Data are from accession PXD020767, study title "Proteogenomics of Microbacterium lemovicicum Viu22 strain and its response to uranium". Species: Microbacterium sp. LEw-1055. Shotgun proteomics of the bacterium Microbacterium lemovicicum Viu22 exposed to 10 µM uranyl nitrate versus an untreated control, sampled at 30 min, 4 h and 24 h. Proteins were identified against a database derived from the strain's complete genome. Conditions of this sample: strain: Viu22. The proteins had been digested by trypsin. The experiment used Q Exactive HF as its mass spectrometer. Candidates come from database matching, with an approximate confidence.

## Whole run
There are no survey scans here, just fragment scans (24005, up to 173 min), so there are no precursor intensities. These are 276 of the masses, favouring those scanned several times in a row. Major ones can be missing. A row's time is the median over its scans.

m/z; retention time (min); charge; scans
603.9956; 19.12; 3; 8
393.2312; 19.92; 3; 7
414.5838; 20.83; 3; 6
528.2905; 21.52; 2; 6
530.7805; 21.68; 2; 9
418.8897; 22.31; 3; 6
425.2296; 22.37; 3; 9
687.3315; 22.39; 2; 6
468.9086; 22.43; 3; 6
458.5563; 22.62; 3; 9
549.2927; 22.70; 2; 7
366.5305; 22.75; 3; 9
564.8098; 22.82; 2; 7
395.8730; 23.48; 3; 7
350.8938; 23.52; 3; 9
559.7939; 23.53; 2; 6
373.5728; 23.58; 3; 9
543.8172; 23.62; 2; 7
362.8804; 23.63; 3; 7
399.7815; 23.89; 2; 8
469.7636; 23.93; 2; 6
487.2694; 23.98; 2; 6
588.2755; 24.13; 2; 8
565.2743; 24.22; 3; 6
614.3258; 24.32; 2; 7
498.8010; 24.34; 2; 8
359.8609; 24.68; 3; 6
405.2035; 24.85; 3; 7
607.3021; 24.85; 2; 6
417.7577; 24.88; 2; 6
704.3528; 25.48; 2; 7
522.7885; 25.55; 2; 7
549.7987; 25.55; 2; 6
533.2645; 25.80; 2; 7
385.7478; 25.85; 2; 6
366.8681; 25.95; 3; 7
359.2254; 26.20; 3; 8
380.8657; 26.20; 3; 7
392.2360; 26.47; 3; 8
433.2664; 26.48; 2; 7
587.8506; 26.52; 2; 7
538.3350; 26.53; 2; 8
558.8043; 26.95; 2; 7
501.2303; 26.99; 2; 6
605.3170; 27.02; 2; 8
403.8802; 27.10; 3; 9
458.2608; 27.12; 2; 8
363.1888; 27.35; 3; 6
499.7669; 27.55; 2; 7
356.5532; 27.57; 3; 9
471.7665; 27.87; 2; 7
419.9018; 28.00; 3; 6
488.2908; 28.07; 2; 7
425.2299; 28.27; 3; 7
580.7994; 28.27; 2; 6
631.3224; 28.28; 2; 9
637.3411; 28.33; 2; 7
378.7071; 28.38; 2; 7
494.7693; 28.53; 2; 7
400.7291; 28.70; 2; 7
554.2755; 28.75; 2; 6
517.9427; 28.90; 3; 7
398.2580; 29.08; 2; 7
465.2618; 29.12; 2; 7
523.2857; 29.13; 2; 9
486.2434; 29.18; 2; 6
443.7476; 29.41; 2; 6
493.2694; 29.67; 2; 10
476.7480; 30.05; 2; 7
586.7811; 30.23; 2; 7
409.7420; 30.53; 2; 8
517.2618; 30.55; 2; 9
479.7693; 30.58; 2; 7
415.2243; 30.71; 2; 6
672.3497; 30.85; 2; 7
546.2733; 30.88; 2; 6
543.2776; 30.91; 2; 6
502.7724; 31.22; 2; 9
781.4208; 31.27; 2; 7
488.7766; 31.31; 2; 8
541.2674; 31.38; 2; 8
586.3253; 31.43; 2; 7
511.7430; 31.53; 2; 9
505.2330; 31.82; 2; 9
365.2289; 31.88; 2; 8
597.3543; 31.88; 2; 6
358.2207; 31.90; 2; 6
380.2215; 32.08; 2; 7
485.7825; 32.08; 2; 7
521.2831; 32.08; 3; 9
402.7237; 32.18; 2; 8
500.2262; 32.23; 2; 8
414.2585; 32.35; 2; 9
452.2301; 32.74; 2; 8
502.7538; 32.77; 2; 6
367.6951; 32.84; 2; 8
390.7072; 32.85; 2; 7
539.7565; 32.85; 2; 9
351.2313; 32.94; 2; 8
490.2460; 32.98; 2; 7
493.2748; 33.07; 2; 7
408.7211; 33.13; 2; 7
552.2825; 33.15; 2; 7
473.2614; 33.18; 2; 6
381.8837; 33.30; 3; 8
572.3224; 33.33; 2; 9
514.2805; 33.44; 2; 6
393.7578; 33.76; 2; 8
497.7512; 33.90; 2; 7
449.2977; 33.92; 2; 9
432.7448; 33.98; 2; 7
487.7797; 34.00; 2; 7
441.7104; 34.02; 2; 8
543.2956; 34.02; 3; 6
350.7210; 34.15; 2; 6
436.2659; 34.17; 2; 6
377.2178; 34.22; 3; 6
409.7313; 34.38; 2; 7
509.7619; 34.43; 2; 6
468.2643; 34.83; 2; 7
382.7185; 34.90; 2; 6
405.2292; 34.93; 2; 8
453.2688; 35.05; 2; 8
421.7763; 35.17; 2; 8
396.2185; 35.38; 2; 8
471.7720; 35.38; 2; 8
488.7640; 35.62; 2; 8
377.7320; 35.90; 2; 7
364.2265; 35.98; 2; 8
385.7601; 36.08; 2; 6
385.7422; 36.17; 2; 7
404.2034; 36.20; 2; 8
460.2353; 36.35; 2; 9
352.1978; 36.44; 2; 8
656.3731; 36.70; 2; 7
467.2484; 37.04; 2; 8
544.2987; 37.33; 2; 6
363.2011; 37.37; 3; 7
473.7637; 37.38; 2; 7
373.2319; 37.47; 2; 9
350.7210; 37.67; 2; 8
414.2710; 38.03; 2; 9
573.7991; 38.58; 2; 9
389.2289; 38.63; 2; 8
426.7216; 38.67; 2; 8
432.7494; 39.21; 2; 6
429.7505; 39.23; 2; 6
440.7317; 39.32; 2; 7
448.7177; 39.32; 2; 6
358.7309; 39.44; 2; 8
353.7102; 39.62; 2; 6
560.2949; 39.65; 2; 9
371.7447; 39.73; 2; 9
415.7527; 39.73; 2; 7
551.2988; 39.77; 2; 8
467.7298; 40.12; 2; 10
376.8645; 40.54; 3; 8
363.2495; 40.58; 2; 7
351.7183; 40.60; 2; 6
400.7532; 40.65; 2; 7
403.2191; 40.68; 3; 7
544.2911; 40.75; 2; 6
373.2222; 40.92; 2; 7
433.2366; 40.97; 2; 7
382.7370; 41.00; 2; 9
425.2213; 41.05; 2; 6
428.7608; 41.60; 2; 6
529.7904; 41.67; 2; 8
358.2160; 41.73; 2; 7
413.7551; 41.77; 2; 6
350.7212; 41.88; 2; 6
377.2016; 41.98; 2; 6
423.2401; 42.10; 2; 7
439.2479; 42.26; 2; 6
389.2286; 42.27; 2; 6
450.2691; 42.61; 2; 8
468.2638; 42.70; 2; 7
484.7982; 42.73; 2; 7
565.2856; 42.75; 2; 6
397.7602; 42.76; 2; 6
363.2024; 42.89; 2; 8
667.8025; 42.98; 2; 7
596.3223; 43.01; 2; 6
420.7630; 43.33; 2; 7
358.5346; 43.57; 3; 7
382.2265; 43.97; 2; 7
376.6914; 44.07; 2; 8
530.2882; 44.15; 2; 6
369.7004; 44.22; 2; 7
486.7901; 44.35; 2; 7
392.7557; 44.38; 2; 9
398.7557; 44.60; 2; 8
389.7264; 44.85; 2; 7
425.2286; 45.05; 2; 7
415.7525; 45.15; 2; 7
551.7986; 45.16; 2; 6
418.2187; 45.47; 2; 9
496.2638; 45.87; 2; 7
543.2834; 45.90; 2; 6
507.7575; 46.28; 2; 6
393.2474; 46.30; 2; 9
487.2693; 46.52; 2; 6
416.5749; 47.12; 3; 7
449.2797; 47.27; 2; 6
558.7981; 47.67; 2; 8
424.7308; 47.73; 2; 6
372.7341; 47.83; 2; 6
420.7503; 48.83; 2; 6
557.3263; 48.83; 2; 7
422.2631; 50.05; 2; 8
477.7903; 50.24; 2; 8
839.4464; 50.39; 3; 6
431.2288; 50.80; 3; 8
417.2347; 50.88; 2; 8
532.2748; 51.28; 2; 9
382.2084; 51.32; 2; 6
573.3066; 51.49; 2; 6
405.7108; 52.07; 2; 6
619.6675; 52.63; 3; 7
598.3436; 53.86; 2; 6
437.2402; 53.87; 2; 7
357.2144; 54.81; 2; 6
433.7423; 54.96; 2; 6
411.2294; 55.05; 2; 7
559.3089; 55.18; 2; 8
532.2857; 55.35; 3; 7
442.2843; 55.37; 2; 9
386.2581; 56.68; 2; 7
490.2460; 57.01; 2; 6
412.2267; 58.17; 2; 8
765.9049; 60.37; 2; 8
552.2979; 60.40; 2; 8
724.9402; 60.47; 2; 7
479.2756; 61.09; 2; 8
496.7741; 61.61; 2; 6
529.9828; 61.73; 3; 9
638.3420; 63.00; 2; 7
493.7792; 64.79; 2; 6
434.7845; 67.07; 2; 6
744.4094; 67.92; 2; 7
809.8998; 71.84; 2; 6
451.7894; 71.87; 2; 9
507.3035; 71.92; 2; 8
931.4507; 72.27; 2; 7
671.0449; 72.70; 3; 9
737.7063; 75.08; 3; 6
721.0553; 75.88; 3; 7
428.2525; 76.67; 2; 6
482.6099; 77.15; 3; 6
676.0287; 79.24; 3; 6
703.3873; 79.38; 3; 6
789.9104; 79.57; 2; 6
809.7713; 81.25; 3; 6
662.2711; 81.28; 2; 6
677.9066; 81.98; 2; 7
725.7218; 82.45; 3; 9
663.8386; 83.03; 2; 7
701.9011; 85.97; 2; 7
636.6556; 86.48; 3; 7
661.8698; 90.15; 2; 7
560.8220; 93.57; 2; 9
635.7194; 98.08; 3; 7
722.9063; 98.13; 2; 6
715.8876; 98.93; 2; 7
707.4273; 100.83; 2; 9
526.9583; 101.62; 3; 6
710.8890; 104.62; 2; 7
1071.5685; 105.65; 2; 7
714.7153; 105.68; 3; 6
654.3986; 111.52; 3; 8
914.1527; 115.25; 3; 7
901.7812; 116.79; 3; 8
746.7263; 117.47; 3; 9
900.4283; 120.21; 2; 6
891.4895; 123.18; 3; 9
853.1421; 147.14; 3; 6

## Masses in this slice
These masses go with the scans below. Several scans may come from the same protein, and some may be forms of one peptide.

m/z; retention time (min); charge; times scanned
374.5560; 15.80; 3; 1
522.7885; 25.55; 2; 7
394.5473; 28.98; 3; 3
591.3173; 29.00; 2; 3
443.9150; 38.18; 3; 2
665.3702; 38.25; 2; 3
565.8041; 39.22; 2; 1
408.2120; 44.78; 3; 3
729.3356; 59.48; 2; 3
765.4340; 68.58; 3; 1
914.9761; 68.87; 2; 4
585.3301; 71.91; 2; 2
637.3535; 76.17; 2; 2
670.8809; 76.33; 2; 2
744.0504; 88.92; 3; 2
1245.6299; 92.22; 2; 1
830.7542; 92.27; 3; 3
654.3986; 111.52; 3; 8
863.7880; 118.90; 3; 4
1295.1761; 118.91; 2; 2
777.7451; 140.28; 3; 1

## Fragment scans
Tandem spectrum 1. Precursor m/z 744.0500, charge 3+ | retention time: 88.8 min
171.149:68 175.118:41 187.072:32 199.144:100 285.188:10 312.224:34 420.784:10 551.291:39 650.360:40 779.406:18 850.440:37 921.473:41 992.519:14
Best candidate: VVIADVDPTAGEAAAAEVGGVYR
Conf.: 90%
Identified fragments: y1 (175.118) | y5 (551.291) | y6 (650.360) | y7 (779.406) | y8 (850.440) | y9 (921.473) | y10 (992.519) | b2 (199.144) | b3 (312.224) | a2 (171.149) | internal-AD (187.072)

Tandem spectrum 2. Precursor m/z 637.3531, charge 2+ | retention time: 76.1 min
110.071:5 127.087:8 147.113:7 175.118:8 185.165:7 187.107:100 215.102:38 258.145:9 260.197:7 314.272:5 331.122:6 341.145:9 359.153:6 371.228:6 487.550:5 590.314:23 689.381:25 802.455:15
Best candidate: DVSGLIVSNELK
Conf.: 99%
Identified fragments: y1 (147.113) | y2 (260.197) | y5 (590.314) | y6 (689.381) | b2 (215.102) | b4 (359.153) | y3-H2O (371.228) | b4-H2O (341.145) | a2 (187.107) | internal-SGL (258.145) | internal-SNE (331.122)

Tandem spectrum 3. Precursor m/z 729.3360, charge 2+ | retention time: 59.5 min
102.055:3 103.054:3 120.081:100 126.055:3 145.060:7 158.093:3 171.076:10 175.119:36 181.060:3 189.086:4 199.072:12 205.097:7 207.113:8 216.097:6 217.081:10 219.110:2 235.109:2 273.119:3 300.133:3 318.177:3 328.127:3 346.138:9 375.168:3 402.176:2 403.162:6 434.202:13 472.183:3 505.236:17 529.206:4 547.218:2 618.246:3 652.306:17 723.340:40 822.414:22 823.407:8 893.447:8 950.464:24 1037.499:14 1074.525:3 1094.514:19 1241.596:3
Best candidate: ESFGSGAVAFAGSDR
Conf.: 99%
Identified fragments: y1 (175.119) | y4 (434.202) | y5 (505.236) | y6 (652.306) | y7 (723.340) | y8 (822.414) | y9 (893.447) | y10 (950.464) | y11 (1037.499) | y12 (1094.514) | y13 (1241.596) | b2 (217.081) | y1-NH3 (158.093) | y2-NH3 (273.119) | b2-H2O (199.072) | b3-H2O (346.138) | b4-H2O (403.162) | b6-H2O (547.218) | b7-H2O (618.246) | a1 (102.055) | a2 (189.086) | internal-GS (145.060) | internal-FG (205.097) | internal-SF-CO (207.113) | internal-SGA (216.097) | internal-SF (235.109) | imm(F) (120.081)

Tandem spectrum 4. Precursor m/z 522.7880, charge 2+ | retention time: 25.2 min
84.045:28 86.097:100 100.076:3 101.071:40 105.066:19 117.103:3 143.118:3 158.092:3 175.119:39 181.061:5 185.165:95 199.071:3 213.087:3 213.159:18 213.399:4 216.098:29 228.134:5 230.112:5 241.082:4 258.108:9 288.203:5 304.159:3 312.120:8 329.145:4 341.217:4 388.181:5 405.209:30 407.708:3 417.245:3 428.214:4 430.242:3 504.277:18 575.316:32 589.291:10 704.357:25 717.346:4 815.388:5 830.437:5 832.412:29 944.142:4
Best candidate: LVQEAVTER
Conf.: 99%
Identified fragments: y1 (175.119) | y2 (304.159) | y3 (405.209) | y4 (504.277) | y5 (575.316) | y6 (704.357) | y7 (832.412) | b2 (213.159) | b3 (341.217) | y1-NH3 (158.092) | y3-NH3 (388.181) | y7-NH3 (815.388) | y7-H2O++ (407.708) | a2 (185.165) | internal-VQ (228.134) | internal-QE-CO (230.112) | internal-QE (258.108) | internal-QEA (329.145) | internal-VQEA (428.214) | imm(E-H2O) (84.045) | imm(L/I) (86.097) | imm(Q) (101.071)
Probable co-eluting peptide: SQIQGDELR (2+, m/z 523.27): b2 (216.098) | y2 (288.203) | y3 (417.245) | y5 (589.291) | y6 (717.346) | y7 (830.437)

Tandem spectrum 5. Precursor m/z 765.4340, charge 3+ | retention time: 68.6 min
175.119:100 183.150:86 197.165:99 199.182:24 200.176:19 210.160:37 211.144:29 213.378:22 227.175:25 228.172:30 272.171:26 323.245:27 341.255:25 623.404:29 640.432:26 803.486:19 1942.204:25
Best candidate: KVILTPDNGDEPIVYPVLRR
Conf.: 90%
Identified fragments: y1 (175.119) | y5 (640.432) | y6 (803.486) | b2 (228.172) | b3 (341.255) | y5-NH3 (623.404) | b2-H2O (210.160) | b2-NH3 (211.144) | b3-H2O (323.245) | a2 (200.176) | internal-IL-CO (199.182) | internal-IL (227.175)

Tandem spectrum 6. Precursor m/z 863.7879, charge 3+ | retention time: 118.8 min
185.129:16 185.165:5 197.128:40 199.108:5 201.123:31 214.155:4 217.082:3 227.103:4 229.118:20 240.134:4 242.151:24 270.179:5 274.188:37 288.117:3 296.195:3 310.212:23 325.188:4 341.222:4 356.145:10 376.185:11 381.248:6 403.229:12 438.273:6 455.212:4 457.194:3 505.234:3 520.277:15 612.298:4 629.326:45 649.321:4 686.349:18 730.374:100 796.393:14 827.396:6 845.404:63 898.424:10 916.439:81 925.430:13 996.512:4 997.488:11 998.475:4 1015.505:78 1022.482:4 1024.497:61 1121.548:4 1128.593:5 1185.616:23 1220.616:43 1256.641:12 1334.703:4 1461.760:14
Best candidate: DLFEKYEVPVLAGIVADTPEEVR
Conf.: 99%
Identified fragments: y2 (274.188) | y3 (403.229) | y5 (629.326) | y6 (730.374) | y7 (845.404) | y8 (916.439) | y9 (1015.505) | y10 (1128.593) | y11 (1185.616) | y12 (1256.641) | b2 (229.118) | b3 (376.185) | b4 (505.234) | b6 (796.393) | b7 (925.430) | b8 (1024.497) | b9 (1121.548) | b10 (1220.616) | b13 (1461.760) | y5-NH3 (612.298) | y7-H2O (827.396) | y8-H2O (898.424) | y9-H2O (997.488) | y9-NH3 (998.475) | a2 (201.123) | internal-LA (185.129) | internal-VP (197.128) | internal-TP (199.108) | internal-DT (217.082) | internal-PE (227.103) | internal-LAG (242.151) | internal-GIV (270.179) | internal-ADT (288.117) | internal-VPV (296.195) | internal-PVL (310.212) | internal-PEE (356.145) | internal-PVLA (381.248) | internal-PVLAG (438.273) | internal-PEEV (455.212) | internal-TPEE (457.194) | internal-KYEV (520.277)

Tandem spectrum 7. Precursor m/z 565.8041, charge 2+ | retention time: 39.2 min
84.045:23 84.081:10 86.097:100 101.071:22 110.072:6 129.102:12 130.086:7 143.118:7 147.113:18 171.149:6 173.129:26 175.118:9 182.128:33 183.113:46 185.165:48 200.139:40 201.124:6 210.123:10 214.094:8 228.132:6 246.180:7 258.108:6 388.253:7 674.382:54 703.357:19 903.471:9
Best candidate: QVSLEADAAVK
Conf.: 99%
Identified fragments: y1 (147.113) | y2 (246.180) | y4 (388.253) | y7 (703.357) | y9 (903.471) | b2 (228.132) | y1-H2O (129.102) | y1-NH3 (130.086) | b2-H2O (210.123) | a1 (101.071) | a2 (200.139) | internal-SL-CO (173.129) | internal-SL-H2O (183.113) | internal-SL (201.124) | internal-ADA (258.108) | imm(E-H2O) (84.045) | imm(K-NH3) (84.081) | imm(L/I) (86.097)

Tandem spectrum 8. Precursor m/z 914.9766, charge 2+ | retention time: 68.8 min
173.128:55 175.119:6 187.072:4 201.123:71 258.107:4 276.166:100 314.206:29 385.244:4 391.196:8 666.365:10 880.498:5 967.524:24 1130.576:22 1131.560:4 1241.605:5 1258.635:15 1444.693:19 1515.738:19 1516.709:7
Best candidate: SIIAGEQYSTIFKDTR
Conf.: 99%
Identified fragments: y1 (175.119) | y2 (276.166) | y3 (391.196) | y5 (666.365) | y7 (880.498) | y8 (967.524) | y9 (1130.576) | y10 (1258.635) | y12 (1444.693) | y13 (1515.738) | b2 (201.123) | b3 (314.206) | b4 (385.244) | y10-NH3 (1241.605) | a2 (173.128) | internal-GE (187.072) | internal-EQ (258.107)

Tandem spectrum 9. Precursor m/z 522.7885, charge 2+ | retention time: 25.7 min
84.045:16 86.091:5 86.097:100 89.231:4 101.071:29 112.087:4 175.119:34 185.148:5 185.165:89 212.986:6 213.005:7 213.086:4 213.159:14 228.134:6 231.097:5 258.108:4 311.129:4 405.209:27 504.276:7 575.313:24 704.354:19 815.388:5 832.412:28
The same precursor as scan 4. Recurring here: that scan's b2, y1, y3, y4, y5, y6 and y7.
Best candidate: LVQEAVTER
Conf.: 99%
Identified fragments: y1 (175.119) | y3 (405.209) | y4 (504.276) | y5 (575.313) | y6 (704.354) | y7 (832.412) | b2 (213.159) | y7-NH3 (815.388) | a2 (185.165) | internal-TE-H2O (213.086) | internal-VQ (228.134) | internal-TE (231.097) | internal-QE (258.108) | imm(E-H2O) (84.045) | imm(L/I) (86.097) | imm(Q) (101.071) | imm(R-NH3) (112.087)

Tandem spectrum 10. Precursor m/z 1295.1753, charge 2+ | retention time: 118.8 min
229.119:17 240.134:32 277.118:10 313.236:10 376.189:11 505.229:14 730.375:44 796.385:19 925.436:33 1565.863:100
Same neutral mass as scan 6, at another charge and at about the same time. Recurring here: scan 6's b2, b3, b4, b6, b7 and y6.
Best candidate: DLFEKYEVPVLAGIVADTPEEVR
Conf.: 90%
Identified fragments: y6 (730.375) | y15 (1565.863) | b2 (229.119) | b3 (376.189) | b4 (505.229) | b6 (796.385) | b7 (925.436) | internal-FE (277.118)

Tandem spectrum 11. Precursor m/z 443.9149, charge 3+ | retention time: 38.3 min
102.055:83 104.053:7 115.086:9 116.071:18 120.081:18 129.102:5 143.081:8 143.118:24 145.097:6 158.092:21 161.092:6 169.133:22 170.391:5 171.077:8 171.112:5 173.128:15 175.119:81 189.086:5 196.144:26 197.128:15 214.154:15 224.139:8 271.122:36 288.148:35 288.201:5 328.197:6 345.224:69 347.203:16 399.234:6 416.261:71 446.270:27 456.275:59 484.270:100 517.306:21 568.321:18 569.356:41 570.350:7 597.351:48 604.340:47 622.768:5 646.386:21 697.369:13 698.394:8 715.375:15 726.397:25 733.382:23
Best candidate: MRPVIESTAGIR
Conf.: 99%
Identified fragments: y1 (175.119) | y2 (288.201) | y3 (345.224) | y4 (416.261) | y5 (517.306) | y6 (604.340) | y7 (733.382) | b2 (288.148) | b4 (484.270) | b5 (597.351) | b6 (726.397) | y1-NH3 (158.092) | y3-NH3 (328.197) | y4-NH3 (399.234) | y7-H2O (715.375) | b2-NH3 (271.122) | a4 (456.275) | a5 (569.356) | internal-GI-CO (143.118) | internal-ST-CO (161.092) | internal-PV-CO (169.133) | internal-ST-H2O (171.077) | internal-GI (171.112) | internal-ST (189.086) | internal-PV (197.128) | imm(E) (102.055) | imm(M) (104.053)

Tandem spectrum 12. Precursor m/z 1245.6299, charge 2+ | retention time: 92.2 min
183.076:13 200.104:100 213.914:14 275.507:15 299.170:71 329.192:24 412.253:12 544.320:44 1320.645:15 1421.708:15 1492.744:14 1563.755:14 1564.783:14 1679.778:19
Best candidate: AQVLADTLDAATGTFLENDKSPGR
Conf.: 90%
Identified fragments: y3 (329.192) | y5 (544.320) | y12 (1320.645) | y13 (1421.708) | y14 (1492.744) | y15 (1563.755) | b2 (200.104) | b3 (299.170) | b4 (412.253) | b2-NH3 (183.076)

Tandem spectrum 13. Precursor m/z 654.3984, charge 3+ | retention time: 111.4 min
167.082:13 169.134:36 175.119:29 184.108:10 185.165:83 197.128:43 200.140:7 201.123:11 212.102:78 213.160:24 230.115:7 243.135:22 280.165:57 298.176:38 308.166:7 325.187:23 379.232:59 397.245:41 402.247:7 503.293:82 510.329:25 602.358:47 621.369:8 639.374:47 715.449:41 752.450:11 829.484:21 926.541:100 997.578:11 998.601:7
Best candidate: LVPVTVIEIAPNLVTQVR
Conf.: 99%
Identified fragments: y1 (175.119) | y3 (402.247) | y4 (503.293) | y5 (602.358) | y6 (715.449) | y7 (829.484) | y8 (926.541) | y9 (997.578) | b2 (213.160) | b5 (510.329) | a2 (185.165) | internal-VP-CO (169.134) | internal-PN-CO (184.108) | internal-VP (197.128) | internal-VT (201.123) | internal-PN (212.102) | internal-TQ (230.115) | internal-IE (243.135) | internal-PVT-H2O (280.165) | internal-PVT (298.176) | internal-PNL (325.187) | internal-VPVT (397.245) | internal-PVTVIE (639.374)

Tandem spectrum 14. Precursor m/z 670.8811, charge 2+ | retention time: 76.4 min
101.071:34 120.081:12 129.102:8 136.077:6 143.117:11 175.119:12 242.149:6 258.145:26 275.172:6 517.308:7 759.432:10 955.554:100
Best candidate: SGIQPVEIASALR
Conf.: 90%
Identified fragments: y1 (175.119) | y5 (517.308) | y7 (759.432) | y9 (955.554) | b3 (258.145) | internal-IQ (242.149) | imm(Q) (101.071)

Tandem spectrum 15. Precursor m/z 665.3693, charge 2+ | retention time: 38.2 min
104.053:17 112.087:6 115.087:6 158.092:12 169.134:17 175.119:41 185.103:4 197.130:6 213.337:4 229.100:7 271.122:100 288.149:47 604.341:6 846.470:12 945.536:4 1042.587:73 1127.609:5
Same neutral mass as scan 11, at another charge and at about the same time. The peaks in common include scan 11's b2, y1 and y6.
Best candidate: MRPVIESTAGIR
Conf.: 85%
Identified fragments: y1 (175.119) | y6 (604.341) | y8 (846.470) | y9 (945.536) | y10 (1042.587) | b2 (288.149) | y1-NH3 (158.092) | b2-NH3 (271.122) | internal-PV-CO (169.134) | internal-PV (197.130) | imm(M) (104.053) | imm(R-NH3) (112.087)

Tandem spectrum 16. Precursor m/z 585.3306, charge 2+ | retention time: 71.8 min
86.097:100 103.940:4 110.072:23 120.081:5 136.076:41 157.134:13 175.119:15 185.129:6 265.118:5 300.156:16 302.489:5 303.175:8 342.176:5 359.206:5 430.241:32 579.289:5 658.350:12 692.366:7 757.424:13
Best candidate: ADLLVLDAPSR
Conf.: 99%
Identified fragments: y1 (175.119) | y3 (359.206) | y4 (430.241) | y6 (658.350) | y7 (757.424) | b3 (300.156) | y3-NH3 (342.176) | imm(L/I) (86.097)

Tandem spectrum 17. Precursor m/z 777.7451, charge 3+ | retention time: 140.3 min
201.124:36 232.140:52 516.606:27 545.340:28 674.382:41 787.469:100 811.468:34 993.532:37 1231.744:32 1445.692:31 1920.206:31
Best candidate: EVLDRVVEAFGDDVLETVIGR
Conf.: 90%
Identified fragments: y2 (232.140) | y5 (545.340) | y6 (674.382) | y7 (787.469) | b7 (811.468) | b13 (1445.692) | b9-H2O (993.532) | a2 (201.124)

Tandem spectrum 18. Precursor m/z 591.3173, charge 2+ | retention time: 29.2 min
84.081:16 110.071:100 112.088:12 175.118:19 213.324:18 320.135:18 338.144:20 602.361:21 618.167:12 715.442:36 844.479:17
Best candidate: EAHEISGALVR
Conf.: 90%
Identified fragments: y1 (175.118) | y6 (602.361) | y7 (715.442) | y8 (844.479) | b3 (338.144) | b3-H2O (320.135) | imm(H) (110.071) | imm(R-NH3) (112.088)

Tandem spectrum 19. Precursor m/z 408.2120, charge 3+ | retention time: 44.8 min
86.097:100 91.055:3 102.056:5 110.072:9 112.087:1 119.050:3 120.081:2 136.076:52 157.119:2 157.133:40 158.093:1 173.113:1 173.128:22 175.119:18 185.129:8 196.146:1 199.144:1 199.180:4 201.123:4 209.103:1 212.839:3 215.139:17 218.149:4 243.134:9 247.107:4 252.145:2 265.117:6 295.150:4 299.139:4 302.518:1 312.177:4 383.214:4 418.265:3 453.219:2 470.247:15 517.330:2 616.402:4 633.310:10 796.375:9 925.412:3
Best candidate: ALLEYYSAHR
Conf.: 99%
Identified fragments: y1 (175.119) | y2 (312.177) | y3 (383.214) | y4 (470.247) | y5 (633.310) | y6 (796.375) | y7 (925.412) | b2 (185.129) | y1-NH3 (158.093) | y2-NH3 (295.150) | y4-NH3 (453.219) | a2 (157.133) | internal-AH (209.103) | internal-LE-CO (215.139) | internal-LE (243.134) | imm(L/I) (86.097) | imm(E) (102.056) | imm(H) (110.072) | imm(R-NH3) (112.087) | imm(Y) (136.076)

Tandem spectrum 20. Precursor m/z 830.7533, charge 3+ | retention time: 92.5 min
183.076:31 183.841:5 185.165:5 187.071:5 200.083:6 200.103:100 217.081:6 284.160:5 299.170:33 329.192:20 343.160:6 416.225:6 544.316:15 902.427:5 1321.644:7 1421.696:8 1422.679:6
Same neutral mass as scan 12, at another charge and at about the same time. The peaks in common include that scan's b2, b3, y3, y5 and y13.
Best candidate: AQVLADTLDAATGTFLENDKSPGR
Conf.: 90%
Identified fragments: y3 (329.192) | y4 (416.225) | y5 (544.316) | y8 (902.427) | y13 (1421.696) | b2 (200.103) | b3 (299.170) | b2-NH3 (183.076) | internal-AD (187.071) | internal-DT (217.081)

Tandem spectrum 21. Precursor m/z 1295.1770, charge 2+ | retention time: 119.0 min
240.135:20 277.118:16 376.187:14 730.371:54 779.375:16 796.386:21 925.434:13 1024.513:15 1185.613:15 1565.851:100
Same neutral mass as scan 6, at another charge and at about the same time. Recurring here: that scan's b3, b6, b7, y6 and y11.
Best candidate: DLFEKYEVPVLAGIVADTPEEVR
Conf.: 90%
Identified fragments: y6 (730.371) | y11 (1185.613) | y15 (1565.851) | b3 (376.187) | b6 (796.386) | b7 (925.434) | internal-FE (277.118)

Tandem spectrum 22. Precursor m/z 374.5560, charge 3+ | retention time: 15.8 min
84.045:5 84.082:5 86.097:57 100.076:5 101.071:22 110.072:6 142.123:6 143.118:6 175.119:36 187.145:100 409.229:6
Best candidate: unknown

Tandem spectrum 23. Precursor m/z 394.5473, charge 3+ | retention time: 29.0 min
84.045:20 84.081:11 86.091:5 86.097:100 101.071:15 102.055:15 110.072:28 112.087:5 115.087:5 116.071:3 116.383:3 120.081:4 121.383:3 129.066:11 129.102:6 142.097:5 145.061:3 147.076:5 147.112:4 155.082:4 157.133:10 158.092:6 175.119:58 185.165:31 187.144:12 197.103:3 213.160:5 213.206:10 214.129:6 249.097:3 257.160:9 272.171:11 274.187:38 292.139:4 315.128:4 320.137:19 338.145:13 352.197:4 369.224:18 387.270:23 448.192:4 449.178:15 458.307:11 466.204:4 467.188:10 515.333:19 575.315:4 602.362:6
Same neutral mass as scan 18, at another charge and at about the same time. Shared peaks include scan 18's b3, y1 and y6.
Best candidate: EAHEISGALVR
Conf.: 99%
Identified fragments: y1 (175.119) | y2 (274.187) | y3 (387.270) | y4 (458.307) | y5 (515.333) | y6 (602.362) | b3 (338.145) | b4 (467.188) | y1-NH3 (158.092) | y2-NH3 (257.160) | b3-H2O (320.137) | b4-H2O (449.178) | a1 (102.055) | internal-GA-CO (101.071) | internal-GA (129.066) | internal-SG (145.061) | internal-LV-CO (185.165) | internal-LV (213.160) | imm(E-H2O) (84.045) | imm(L/I) (86.097) | imm(H) (110.072) | imm(R-NH3) (112.087)

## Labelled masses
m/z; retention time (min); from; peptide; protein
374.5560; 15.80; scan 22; unlabelled; -
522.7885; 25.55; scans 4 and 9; LVQEAVTER; -
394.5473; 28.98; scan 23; EAHEISGALVR; -
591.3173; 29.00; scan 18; EAHEISGALVR; -
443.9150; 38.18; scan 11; MRPVIESTAGIR; -
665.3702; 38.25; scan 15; MRPVIESTAGIR; -
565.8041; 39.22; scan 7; QVSLEADAAVK; -
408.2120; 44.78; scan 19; ALLEYYSAHR; -
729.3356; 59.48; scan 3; ESFGSGAVAFAGSDR; -
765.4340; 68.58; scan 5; KVILTPDNGDEPIVYPVLRR; -
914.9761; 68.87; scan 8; SIIAGEQYSTIFKDTR; Sugar ABC transporter substrate-binding protein (A0A147ET96)
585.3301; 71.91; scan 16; ADLLVLDAPSR; -
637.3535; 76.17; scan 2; DVSGLIVSNELK; -
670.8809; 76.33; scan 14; SGIQPVEIASALR; DUF2662 domain-containing protein (A0A2T7WUU7)
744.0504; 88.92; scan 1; VVIADVDPTAGEAAAAEVGGVYR; -
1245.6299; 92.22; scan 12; AQVLADTLDAATGTFLENDKSPGR; -
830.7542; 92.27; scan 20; AQVLADTLDAATGTFLENDKSPGR; -
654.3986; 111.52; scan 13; LVPVTVIEIAPNLVTQVR; -
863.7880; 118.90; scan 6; DLFEKYEVPVLAGIVADTPEEVR; -
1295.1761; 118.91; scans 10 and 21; DLFEKYEVPVLAGIVADTPEEVR; -
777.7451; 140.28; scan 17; EVLDRVVEAFGDDVLETVIGR; -